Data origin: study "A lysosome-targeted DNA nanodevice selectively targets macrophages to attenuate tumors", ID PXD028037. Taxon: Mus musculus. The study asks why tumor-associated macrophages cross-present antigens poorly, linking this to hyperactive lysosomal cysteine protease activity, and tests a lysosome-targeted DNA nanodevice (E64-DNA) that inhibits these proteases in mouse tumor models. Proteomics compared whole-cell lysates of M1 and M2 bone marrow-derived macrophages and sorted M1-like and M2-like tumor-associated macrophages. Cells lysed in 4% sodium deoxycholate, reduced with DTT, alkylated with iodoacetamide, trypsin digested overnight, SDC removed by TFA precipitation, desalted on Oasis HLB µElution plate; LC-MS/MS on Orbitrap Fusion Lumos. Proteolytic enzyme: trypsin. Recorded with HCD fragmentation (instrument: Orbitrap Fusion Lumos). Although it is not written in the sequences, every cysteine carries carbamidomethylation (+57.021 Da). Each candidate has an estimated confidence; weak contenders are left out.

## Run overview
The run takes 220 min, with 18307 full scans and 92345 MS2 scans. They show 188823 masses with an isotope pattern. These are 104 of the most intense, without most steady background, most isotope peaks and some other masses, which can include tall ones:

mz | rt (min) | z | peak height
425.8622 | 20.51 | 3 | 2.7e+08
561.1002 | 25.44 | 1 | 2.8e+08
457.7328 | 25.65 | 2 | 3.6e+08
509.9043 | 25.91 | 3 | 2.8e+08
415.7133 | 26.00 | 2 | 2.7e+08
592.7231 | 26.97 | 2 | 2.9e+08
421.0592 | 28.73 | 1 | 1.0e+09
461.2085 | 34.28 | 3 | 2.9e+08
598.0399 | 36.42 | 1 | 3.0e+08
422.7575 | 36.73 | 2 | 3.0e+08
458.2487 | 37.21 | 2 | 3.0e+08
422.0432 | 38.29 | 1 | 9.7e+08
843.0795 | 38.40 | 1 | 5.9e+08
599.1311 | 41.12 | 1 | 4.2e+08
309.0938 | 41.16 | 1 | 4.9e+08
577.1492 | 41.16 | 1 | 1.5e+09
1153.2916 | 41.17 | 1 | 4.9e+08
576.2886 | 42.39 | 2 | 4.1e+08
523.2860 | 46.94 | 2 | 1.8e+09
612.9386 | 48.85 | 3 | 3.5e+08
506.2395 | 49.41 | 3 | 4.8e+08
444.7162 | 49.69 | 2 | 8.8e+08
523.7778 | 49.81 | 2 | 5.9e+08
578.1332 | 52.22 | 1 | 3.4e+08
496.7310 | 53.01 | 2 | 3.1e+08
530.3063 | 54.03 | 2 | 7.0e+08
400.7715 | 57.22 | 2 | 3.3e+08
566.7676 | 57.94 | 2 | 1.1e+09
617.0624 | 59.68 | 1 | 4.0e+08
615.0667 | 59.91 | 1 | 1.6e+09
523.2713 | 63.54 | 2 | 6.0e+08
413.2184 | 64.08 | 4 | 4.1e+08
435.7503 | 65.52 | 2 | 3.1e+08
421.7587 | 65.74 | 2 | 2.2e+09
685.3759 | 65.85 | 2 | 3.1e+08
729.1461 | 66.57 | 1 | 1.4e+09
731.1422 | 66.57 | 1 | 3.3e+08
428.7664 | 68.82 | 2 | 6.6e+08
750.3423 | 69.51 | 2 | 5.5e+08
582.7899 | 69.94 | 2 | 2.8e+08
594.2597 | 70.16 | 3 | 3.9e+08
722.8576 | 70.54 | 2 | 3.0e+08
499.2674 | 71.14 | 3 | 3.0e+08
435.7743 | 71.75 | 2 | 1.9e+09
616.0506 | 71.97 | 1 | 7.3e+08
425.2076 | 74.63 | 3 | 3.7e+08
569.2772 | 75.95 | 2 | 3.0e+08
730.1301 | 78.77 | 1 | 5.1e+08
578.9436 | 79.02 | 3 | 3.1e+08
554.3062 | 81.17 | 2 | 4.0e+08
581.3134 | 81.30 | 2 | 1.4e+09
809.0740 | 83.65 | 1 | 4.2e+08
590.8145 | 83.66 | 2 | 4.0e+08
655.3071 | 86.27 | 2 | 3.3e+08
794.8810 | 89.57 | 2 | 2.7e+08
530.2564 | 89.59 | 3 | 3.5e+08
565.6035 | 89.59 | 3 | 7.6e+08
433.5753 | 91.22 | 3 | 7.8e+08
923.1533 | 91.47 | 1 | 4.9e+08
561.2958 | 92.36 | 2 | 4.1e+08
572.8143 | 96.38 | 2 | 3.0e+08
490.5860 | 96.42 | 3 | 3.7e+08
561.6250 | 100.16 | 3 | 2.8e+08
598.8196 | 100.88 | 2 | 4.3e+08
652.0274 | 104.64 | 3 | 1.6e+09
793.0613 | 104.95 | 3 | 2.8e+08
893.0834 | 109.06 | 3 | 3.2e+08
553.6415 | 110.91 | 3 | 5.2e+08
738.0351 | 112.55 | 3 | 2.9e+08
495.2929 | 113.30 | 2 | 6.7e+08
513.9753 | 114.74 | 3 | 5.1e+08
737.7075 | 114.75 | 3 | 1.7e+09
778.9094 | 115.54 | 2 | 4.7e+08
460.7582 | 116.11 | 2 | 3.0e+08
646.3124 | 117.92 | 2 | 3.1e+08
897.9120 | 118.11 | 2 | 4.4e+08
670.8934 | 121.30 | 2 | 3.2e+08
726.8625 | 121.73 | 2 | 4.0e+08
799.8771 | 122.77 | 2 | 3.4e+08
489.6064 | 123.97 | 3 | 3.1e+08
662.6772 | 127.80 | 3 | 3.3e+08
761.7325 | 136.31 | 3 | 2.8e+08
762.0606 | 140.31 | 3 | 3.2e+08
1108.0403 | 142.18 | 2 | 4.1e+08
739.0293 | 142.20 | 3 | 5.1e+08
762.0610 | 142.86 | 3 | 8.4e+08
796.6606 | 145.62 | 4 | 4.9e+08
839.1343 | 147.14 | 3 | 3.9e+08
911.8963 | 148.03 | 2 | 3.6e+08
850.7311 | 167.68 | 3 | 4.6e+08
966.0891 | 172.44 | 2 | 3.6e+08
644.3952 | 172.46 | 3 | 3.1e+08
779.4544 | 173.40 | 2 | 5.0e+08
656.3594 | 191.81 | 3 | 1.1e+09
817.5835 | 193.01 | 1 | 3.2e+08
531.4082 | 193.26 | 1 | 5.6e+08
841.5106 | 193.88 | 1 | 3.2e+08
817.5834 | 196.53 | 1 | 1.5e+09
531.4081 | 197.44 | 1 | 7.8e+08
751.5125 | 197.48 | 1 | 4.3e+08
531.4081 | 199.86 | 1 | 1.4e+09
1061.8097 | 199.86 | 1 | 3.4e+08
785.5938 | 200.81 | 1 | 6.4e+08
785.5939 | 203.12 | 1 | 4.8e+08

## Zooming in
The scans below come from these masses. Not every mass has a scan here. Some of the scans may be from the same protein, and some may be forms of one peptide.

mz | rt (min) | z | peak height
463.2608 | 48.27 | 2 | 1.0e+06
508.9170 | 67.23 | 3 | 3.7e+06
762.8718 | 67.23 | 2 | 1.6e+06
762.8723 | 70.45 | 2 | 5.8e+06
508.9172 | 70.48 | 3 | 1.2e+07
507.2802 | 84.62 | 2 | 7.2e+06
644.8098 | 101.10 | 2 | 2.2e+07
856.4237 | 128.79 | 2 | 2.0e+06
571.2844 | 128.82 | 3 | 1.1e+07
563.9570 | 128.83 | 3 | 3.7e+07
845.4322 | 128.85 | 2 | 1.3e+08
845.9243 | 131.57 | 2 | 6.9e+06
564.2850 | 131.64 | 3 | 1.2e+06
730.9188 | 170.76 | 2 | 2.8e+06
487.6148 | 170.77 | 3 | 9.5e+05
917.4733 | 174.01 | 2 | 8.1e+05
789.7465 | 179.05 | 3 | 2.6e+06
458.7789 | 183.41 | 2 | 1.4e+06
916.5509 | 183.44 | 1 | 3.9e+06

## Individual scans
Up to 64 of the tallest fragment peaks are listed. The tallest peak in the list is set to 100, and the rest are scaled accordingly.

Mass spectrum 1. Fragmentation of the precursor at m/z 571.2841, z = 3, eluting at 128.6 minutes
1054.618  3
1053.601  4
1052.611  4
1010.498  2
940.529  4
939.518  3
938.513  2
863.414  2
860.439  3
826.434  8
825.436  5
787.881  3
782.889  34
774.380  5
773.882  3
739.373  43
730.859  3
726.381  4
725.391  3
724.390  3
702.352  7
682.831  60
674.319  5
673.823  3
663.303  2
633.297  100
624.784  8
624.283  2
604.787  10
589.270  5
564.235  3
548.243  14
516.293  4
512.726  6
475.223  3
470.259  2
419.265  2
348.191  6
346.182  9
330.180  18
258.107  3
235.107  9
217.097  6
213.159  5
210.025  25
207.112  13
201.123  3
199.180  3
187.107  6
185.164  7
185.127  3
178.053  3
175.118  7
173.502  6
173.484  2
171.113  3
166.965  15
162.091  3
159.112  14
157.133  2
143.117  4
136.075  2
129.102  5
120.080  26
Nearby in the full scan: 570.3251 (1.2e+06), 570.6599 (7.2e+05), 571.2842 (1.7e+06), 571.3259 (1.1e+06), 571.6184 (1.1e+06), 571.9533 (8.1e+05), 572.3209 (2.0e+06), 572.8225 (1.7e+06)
Peak identities:
mz,ion
175.12,y1
346.18,y3
475.22,y4
589.27,y5
702.35,y6
512.73,y9²⁺
548.24,y10²⁺
604.79,y11²⁺
633.30,y12²⁺
682.83,y13²⁺
739.37,y14²⁺
782.89,y15²⁺
235.11,b2
348.19,b3
1010.50,b10
624.28,y12-H2O²⁺
624.78,y12-NH3²⁺
673.82,y13-H2O²⁺
674.32,y13-NH3²⁺
730.86,y14-NH3²⁺
773.88,y15-H2O²⁺
774.38,y15-NH3²⁺
217.10,b2-H2O
330.18,b3-H2O
207.11,a2
143.12,int GI-CO
157.13,int IA-CO
171.11,int GI
185.13,int IA
185.16,int LV-CO
201.12,int SL
213.16,int LV
120.08,imm(F)
Leading candidate: FSLVGIAGQDLNEGNR plus a sodium ion in place of a proton (+21.982 Da), site not determined (confidence 90%)

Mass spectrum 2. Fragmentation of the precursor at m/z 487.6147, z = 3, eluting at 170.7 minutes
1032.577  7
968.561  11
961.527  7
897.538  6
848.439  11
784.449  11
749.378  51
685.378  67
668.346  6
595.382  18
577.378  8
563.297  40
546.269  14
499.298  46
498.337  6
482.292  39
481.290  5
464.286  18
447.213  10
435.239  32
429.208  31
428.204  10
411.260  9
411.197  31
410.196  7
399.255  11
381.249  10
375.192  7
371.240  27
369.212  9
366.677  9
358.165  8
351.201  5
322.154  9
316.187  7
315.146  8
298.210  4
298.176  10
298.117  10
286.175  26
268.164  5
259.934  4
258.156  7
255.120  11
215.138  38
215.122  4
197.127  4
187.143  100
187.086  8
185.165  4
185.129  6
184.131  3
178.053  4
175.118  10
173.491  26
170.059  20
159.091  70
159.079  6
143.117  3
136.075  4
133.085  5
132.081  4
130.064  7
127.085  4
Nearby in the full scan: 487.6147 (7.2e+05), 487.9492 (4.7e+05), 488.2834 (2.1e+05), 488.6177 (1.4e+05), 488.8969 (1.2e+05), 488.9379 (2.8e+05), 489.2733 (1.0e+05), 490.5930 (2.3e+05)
Peak identities:
mz,ion
175.12,y1
322.15,y2
435.24,y3
563.30,y4
749.38,y5
375.19,y5²⁺
848.44,y6
961.53,y7
1032.58,y8
215.14,b2
316.19,b3
258.16,y2-CH4SO
371.24,y3-CH4SO
499.30,y4-CH4SO
546.27,y4-NH3
685.38,y5-CH4SO
366.68,y5-NH3²⁺
784.45,y6-CH4SO
968.56,y8-CH4SO
197.13,b2-H2O
298.18,b3-H2O
411.26,b4-H2O
482.29,b5-H2O
595.38,b6-H2O
187.14,a2
185.13,int LA
268.16,int TLA-H2O
286.18,int TLA
298.21,int LAL
315.15,int WQ
159.09,imm(W)
Leading candidate: TLTLALVWQLM(ox)R (confidence 99%)

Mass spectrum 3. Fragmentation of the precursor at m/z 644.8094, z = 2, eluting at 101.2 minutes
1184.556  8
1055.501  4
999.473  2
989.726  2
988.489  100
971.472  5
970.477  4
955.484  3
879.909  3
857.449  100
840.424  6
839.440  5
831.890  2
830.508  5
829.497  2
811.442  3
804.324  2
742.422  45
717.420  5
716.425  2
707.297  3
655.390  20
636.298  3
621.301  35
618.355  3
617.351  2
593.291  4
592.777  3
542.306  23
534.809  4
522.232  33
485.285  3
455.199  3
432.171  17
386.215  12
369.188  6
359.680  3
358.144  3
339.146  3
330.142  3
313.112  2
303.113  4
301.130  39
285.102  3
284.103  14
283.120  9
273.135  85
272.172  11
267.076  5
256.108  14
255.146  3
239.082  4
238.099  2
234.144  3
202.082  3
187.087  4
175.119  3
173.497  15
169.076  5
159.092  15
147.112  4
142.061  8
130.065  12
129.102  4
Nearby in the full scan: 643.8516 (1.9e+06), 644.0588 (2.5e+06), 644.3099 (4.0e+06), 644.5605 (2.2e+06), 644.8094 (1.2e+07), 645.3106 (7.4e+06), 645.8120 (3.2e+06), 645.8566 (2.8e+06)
Peak identities:
mz,ion
175.12,y1
272.17,y2
386.22,y3
485.29,y4
542.31,y5
655.39,y6
742.42,y7
857.45,y8
988.49,y9
301.13,b2
432.17,b3
255.15,y2-NH3
369.19,y3-NH3
839.44,y8-H2O
840.42,y8-NH3
970.48,y9-H2O
971.47,y9-NH3
283.12,b2-H2O
284.10,b2-NH3
273.14,a2
636.30,prec-NH3²⁺
159.09,imm(W)
Leading candidate: NWMN(deam)SLGVNPR (confidence 99%)

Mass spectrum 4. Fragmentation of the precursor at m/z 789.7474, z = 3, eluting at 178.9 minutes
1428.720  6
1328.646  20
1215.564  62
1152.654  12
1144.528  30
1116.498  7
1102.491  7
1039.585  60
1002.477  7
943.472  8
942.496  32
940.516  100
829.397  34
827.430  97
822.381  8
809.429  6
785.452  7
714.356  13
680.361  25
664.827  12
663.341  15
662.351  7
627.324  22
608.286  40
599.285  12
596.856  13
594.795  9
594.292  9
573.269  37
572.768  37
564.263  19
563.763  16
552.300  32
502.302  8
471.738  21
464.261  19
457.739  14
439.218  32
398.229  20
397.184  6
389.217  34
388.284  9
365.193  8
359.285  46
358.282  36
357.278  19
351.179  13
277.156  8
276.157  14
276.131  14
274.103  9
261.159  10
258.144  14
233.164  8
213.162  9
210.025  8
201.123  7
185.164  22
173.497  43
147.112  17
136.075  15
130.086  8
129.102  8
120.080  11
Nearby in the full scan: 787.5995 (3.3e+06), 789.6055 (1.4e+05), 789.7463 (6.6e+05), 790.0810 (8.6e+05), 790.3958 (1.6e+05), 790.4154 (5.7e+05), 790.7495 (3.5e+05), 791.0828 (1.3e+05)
Peak identities:
mz,ion
147.11,y1
276.16,y2
439.22,y3
552.30,y4
680.36,y5
827.43,y6
940.52,y7
1039.59,y8
1152.65,y9
351.18,b3
464.26,b4
627.32,b5
714.36,b6
471.74,b8²⁺
1144.53,b10
572.77,b10²⁺
1215.56,b11
608.29,b11²⁺
1328.65,b12
664.83,b12²⁺
129.10,y1-H2O
130.09,y1-NH3
258.14,y2-H2O
662.35,y5-H2O
663.34,y5-NH3
809.43,y6-H2O
943.47,y16-H2O²⁺
563.76,b10-H2O²⁺
599.29,b11-H2O²⁺
185.16,int LV-CO
201.12,int LS
213.16,int LV
233.16,int IF-CO
261.16,int IF
274.10,int SDA
277.16,int LY
365.19,int NHL
389.22,int IFQ
502.30,int IFQL
120.08,imm(F)
136.08,imm(Y)
564.26,b10-H2O²⁺ 13C
573.27,b10²⁺ 13C
Leading candidate: VNHLYSDLSDALVIFQLYEK (confidence 99%)

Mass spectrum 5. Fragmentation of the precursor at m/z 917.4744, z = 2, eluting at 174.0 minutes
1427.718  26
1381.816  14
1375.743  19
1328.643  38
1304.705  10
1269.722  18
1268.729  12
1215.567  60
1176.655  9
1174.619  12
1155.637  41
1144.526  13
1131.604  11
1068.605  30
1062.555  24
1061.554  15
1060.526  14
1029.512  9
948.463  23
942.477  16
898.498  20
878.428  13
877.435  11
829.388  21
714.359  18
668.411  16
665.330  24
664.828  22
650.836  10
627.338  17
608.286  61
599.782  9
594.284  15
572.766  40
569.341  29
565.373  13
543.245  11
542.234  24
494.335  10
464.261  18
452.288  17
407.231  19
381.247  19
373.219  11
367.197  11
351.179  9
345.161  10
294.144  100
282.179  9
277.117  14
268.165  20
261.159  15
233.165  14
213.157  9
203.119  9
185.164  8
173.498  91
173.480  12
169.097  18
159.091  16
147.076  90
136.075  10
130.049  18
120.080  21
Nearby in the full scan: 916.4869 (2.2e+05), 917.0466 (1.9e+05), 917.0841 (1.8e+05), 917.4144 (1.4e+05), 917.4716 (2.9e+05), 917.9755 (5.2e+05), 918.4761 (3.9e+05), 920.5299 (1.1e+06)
Against scan 4, this peptide measures about 533.29 Da lighter. Recurring here: that scan's b4, b6, b10, b10²⁺, b11, b11²⁺, b12 and b12²⁺. Moved by the same mass: that scan's y5 to 147.08 (y1 here), y6 to 294.14 (y2 here), y7 to 407.23 (y3 here).
Peak identities:
mz,ion
147.08,y1
294.14,y2
407.23,y3
351.18,b3
464.26,b4
714.36,b6
829.39,b7
942.48,b8
1029.51,b9
1144.53,b10
572.77,b10²⁺
1215.57,b11
608.29,b11²⁺
1328.64,b12
664.83,b12²⁺
1427.72,b13
130.05,y1-NH3
277.12,y2-NH3
599.78,b11-NH3²⁺
233.17,int IF-CO
261.16,int IF
120.08,imm(F)
136.08,imm(Y)
665.33,b12²⁺ 13C
Leading candidate: VNHLYSDLSDALVIFQ (confidence 99%)

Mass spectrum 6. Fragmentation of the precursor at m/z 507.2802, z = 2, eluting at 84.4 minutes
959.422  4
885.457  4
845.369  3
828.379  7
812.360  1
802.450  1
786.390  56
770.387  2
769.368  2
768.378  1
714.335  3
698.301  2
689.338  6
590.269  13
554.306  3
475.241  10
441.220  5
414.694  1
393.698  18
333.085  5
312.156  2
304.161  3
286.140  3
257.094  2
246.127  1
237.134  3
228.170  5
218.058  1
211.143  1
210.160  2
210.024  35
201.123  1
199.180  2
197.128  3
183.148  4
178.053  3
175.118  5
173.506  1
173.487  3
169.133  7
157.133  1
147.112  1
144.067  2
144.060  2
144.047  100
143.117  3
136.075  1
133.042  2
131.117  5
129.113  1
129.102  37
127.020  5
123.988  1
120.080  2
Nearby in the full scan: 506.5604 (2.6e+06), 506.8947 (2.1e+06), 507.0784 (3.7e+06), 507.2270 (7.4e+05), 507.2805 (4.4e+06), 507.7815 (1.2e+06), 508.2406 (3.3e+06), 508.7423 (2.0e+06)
Peak identities:
mz,ion
175.12,y1
475.24,y3
590.27,y4
689.34,y5
786.39,y6
393.70,y6²⁺
885.46,y7
228.17,b2
768.38,y6-H2O
769.37,y6-NH3
210.16,b2-H2O
211.14,b2-NH3
312.16,int PVD
129.11,imm(R)
Leading candidate: KVPVDWNR (confidence 99%)

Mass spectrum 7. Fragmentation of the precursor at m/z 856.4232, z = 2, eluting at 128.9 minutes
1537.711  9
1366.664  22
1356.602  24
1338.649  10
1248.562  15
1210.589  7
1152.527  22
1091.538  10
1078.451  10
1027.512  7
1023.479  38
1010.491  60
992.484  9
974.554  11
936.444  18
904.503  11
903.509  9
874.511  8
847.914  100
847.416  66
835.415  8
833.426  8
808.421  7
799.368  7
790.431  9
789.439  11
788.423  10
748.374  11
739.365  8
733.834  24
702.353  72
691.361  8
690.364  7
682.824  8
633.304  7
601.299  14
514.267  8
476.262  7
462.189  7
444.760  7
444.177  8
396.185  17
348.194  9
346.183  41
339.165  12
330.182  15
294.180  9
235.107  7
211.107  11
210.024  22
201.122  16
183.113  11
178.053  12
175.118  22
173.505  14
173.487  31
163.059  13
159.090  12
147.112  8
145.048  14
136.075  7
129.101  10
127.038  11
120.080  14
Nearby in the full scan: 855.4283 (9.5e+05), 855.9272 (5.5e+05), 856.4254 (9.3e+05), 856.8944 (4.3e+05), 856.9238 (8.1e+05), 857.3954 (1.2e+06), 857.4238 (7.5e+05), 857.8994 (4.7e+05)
Peak identities:
mz,ion
175.12,y1
346.18,y3
702.35,y6
633.30,y12²⁺
682.82,y13²⁺
739.37,y14²⁺
235.11,b2
348.19,b3
1010.49,b10
1366.66,b13
1537.71,b15
1078.45,y10-NH3
1248.56,y12-NH3
330.18,b3-H2O
992.48,b10-H2O
847.42,prec-H2O²⁺
847.91,prec-NH3²⁺
183.11,int SL-H2O
201.12,int SL
120.08,imm(F)
Leading candidate: FSLVGIAGQDLNEGNR + a sodium ion in place of a proton (+21.982 Da) (site open) (confidence 30%); or something else (confidence 70%)

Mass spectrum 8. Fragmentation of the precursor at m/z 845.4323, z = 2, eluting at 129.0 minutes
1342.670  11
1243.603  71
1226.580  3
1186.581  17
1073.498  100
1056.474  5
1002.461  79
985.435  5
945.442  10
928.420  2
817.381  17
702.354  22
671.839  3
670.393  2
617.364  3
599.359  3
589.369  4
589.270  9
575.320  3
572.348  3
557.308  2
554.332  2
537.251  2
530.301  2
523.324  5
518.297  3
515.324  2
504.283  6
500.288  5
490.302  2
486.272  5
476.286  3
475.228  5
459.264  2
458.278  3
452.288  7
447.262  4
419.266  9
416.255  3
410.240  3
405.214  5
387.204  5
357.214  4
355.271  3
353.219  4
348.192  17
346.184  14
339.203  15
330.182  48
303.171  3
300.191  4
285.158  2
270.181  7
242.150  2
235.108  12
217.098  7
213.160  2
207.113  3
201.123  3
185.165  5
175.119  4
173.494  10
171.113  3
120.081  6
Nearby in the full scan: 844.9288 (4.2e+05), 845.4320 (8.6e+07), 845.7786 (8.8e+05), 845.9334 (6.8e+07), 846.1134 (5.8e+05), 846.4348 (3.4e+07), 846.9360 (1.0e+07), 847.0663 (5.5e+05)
Relative to scan 1, the neutral mass is about 21.98 Da lighter. The peaks in common include that scan's b2, b3, y1, y3, y4, y5 and y6. Moved by the same mass, divided by the ion's charge: scan 1's y10²⁺ to 537.25, y13²⁺ to 671.84.
Peak identities:
mz,ion
175.12,y1
346.18,y3
475.23,y4
589.27,y5
702.35,y6
817.38,y7
945.44,y8
1002.46,y9
1073.50,y10
537.25,y10²⁺
1186.58,y11
1243.60,y12
1342.67,y13
671.84,y13²⁺
235.11,b2
348.19,b3
447.26,b4
504.28,b5
617.36,b6
928.42,y8-NH3
985.44,y9-NH3
1056.47,y10-NH3
1226.58,y12-NH3
217.10,b2-H2O
330.18,b3-H2O
486.27,b5-H2O
599.36,b6-H2O
670.39,b7-H2O
207.11,a2
419.27,a4
476.29,a5
589.37,a6
171.11,int GI
185.17,int LV-CO
201.12,int SL
213.16,int LV
242.15,int GIA
270.18,int LVG
300.19,int SLV
357.21,int SLVG
120.08,imm(F)
Leading candidate: FSLVGIAGQDLNEGNR (confidence 99%)

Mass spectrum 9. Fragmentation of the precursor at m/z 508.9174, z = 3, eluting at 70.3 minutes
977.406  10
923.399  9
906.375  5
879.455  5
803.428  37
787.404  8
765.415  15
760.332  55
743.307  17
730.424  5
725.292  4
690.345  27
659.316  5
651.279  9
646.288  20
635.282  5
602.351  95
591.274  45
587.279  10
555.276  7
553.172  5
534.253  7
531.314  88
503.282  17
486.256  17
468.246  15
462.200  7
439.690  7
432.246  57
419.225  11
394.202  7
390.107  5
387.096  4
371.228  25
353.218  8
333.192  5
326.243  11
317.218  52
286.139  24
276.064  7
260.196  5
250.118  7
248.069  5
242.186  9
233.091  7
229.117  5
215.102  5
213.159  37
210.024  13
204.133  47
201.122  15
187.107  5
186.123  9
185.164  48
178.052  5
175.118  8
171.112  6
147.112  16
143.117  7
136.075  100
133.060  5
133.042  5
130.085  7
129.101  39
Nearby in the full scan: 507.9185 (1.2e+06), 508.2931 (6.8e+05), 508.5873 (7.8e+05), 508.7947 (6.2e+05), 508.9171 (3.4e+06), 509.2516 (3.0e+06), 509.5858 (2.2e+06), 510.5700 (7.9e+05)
Peak identities:
mz,ion
147.11,y1
204.13,y2
317.22,y3
432.25,y4
531.31,y5
602.35,y6
765.42,y7
879.46,y8
242.19,b2
371.23,b3
486.26,b4
646.29,b5
760.33,b6
923.40,b7
462.20,b7²⁺
129.10,y1-H2O
130.09,y1-NH3
186.12,y2-H2O
187.11,y2-NH3
353.22,b3-H2O
468.25,b4-H2O
743.31,b6-NH3
906.38,b7-NH3
977.41,b8-NH3
143.12,int AV-CO
171.11,int AV
201.12,int DL-CO
215.10,int VD
229.12,int DL
248.07,int N(deam)C-CO
276.06,int N(deam)C
286.14,int AVD
390.11,int N(deam)CN
553.17,int N(deam)CNY
133.04,imm(C(cam))
136.08,imm(Y)
Leading candidate: KLEN(deam)CNYAVDLGK (confidence 99%)

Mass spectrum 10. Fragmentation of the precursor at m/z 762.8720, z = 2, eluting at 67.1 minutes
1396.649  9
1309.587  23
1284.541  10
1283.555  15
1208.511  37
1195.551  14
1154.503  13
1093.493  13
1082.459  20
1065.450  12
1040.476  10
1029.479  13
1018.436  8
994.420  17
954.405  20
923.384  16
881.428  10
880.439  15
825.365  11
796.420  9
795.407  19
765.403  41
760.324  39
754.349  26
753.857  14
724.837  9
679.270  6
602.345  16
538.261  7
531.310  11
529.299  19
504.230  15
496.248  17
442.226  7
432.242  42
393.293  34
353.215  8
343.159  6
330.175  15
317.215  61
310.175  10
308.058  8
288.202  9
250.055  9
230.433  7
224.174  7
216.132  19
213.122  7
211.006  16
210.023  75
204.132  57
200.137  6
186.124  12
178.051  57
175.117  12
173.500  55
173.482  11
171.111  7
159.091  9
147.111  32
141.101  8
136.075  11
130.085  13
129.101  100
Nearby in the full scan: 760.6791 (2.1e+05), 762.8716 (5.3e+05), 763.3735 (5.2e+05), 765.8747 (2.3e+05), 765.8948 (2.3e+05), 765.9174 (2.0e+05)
Same neutral mass as scan 9, at another charge, but 3 min earlier. A modification may sit on another residue here, which would move the fragments between the two sites. The peaks in common include scan 9's b7, y1, y2, y3, y4, y5, y6 and y7.
Peak identities:
mz,ion
147.11,y1
204.13,y2
317.22,y3
432.24,y4
531.31,y5
602.35,y6
765.40,y7
880.44,y8
1040.48,y9
1154.50,y10
1283.56,y11
1396.65,y12
760.32,b6
923.38,b7
994.42,b8
1093.49,b9
1208.51,b10
129.10,y1-H2O
130.09,y1-NH3
186.12,y2-H2O
224.17,b2-H2O
353.22,b3-H2O
753.86,prec-H2O²⁺
754.35,prec-NH3²⁺
171.11,int AV
136.08,imm(Y)
Leading candidate: KLENCN(deam)YAVDLGK (confidence 99%)

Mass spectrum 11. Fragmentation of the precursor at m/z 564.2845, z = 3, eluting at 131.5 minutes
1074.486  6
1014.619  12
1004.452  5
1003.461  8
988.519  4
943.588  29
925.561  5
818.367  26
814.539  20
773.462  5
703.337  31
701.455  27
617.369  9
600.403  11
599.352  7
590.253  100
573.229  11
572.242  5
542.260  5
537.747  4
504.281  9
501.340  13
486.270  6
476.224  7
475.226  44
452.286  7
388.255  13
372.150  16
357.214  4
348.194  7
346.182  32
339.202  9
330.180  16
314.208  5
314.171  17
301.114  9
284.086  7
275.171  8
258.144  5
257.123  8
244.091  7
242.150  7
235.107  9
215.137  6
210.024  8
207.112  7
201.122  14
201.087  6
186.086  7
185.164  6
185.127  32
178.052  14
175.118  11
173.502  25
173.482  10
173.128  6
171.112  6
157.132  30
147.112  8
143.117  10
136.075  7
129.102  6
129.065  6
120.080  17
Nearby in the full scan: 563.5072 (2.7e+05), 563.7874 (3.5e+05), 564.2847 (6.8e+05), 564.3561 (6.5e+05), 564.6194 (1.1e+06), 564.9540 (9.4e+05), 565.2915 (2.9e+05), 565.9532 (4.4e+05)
Compared with scan 8, this peptide measures about 0.98 Da heavier. The peaks in common include scan 8's b2, b3, b5, b6, y1, y3 and y4. Moved by the same mass: scan 8's y5 to 590.25, y6 to 703.34, y7 to 818.37, y9 to 1003.46, y10 to 1074.49.
Peak identities:
mz,ion
175.12,y1
346.18,y3
475.23,y4
590.25,y5
703.34,y6
818.37,y7
1003.46,y9
1074.49,y10
537.75,y10²⁺
235.11,b2
348.19,b3
504.28,b5
617.37,b6
988.52,b10
572.24,y5-H2O
573.23,y5-NH3
330.18,b3-H2O
486.27,b5-H2O
599.35,b6-H2O
207.11,a2
129.07,int AG
143.12,int GI-CO
157.13,int IA-CO
171.11,int GI
173.13,int SL-CO
185.13,int IA
186.09,int GQ
201.12,int SL
242.15,int GIA
244.09,int QD
257.12,int AGQ
301.11,int GQD
357.21,int SLVG
372.15,int AGQD
120.08,imm(F)
Leading candidate: FSLVGIAGQDLN(deam)EGNR (confidence 99%)

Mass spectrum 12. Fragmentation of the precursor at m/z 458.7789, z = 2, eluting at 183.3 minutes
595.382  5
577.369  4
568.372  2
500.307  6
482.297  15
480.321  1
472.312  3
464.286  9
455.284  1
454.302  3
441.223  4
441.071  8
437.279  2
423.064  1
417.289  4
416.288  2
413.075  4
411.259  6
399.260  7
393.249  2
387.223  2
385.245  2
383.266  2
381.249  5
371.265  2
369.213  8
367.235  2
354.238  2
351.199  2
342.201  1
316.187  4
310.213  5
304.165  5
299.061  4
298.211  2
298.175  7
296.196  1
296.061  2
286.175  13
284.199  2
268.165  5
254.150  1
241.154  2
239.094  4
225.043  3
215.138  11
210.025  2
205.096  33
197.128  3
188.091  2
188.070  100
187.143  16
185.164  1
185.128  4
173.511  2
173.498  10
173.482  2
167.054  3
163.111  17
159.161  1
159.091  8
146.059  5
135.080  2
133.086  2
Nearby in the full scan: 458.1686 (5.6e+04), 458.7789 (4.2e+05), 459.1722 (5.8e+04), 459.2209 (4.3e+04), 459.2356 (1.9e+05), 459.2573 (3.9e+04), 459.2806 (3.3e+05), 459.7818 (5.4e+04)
Relative to scan 2, the neutral mass is about 544.28 Da lighter. Recurring here: that scan's b2 and b3. Shifted by that mass: scan 2's y5 to 205.10 (y1 here), y6 to 304.17 (y2 here).
Peak identities:
mz,ion
205.10,y1
304.17,y2
215.14,b2
316.19,b3
500.31,b5
197.13,b2-H2O
298.18,b3-H2O
411.26,b4-H2O
482.30,b5-H2O
595.38,b6-H2O
187.14,a2
472.31,a5
268.17,int TLA-H2O
284.20,int ALV
286.18,int TLA
298.21,int LAL
399.26,int LTLA
159.09,imm(W)
Leading candidate: TLTLALVW (confidence 98%)

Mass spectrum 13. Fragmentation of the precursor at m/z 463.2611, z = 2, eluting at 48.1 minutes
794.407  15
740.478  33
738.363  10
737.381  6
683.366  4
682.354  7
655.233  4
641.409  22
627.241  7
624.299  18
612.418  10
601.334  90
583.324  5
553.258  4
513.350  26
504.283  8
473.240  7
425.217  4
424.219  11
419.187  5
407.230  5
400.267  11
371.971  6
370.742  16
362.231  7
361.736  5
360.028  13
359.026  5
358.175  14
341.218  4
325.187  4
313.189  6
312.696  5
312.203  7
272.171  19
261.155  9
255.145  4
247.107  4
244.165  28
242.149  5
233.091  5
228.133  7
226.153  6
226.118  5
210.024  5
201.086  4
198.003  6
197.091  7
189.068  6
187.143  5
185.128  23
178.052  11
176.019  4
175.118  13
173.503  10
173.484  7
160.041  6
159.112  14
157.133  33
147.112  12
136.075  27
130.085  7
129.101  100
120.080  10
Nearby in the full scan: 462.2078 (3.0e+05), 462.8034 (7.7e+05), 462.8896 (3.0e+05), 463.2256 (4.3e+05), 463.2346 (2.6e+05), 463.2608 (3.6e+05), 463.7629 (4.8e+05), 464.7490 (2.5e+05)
Peak identities:
mz,ion
147.11,y1
244.17,y2
407.23,y3
504.28,y4
601.33,y5
197.09,b2
325.19,b3
682.35,b6
129.10,y1-H2O
130.09,y1-NH3
226.15,y2-H2O
358.18,int PPY
136.08,imm(Y)
Leading candidate: VN(-nh3)KPPYPK (confidence 75%); or something else (confidence 25%)

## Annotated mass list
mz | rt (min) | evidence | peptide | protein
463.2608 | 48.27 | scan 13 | VN(-nh3)KPPYPK (uncertain) | Lcp1 (or a close relative), if the peptide is right
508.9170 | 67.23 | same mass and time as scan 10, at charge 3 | KLENCN(deam)YAVDLGK | Lcp1
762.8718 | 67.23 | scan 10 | KLENCN(deam)YAVDLGK | Lcp1
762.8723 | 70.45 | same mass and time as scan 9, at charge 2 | KLEN(deam)CNYAVDLGK | Lcp1
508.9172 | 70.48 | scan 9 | KLEN(deam)CNYAVDLGK | Lcp1
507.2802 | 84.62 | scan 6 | KVPVDWNR | Lcp1
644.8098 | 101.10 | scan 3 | NWMN(deam)SLGVNPR | Lcp1
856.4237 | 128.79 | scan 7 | FSLVGIAGQDLNEGNR plus a sodium ion in place of a proton (+21.982 Da), site not determined (only a guess) | Lcp1, if the peptide is right
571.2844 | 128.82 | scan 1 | FSLVGIAGQDLNEGNR, carrying a sodium ion in place of a proton (+21.982 Da) at an undetermined site | Lcp1
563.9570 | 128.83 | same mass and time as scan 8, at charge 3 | FSLVGIAGQDLNEGNR | Lcp1
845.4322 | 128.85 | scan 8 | FSLVGIAGQDLNEGNR | Lcp1
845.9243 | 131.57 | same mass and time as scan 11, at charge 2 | FSLVGIAGQDLN(deam)EGNR | Lcp1
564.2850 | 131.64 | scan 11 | FSLVGIAGQDLN(deam)EGNR | Lcp1
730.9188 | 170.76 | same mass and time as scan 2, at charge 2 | TLTLALVWQLM(ox)R | Lcp1 (or a close relative)
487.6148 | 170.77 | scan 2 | TLTLALVWQLM(ox)R | Lcp1 (or a close relative)
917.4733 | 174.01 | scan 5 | VNHLYSDLSDALVIFQ | Lcp1
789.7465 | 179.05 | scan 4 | VNHLYSDLSDALVIFQLYEK | Lcp1
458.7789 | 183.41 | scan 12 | TLTLALVW | Lcp1 (or a close relative)
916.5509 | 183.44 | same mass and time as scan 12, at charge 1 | TLTLALVW | Lcp1 (or a close relative)

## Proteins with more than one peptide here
- Scans 1, 2, 3, 4, 5, 6, 8, 9, 10, 11 and 12: 8 peptides of Plastin-2 (Lcp1, Q61233). These scans cover residues 402-432, 434-441, 456-468 and 473-500 of its 627 residues. 2 of the peptides could also come from a close relative. Scans 7 and 13 may belong here too.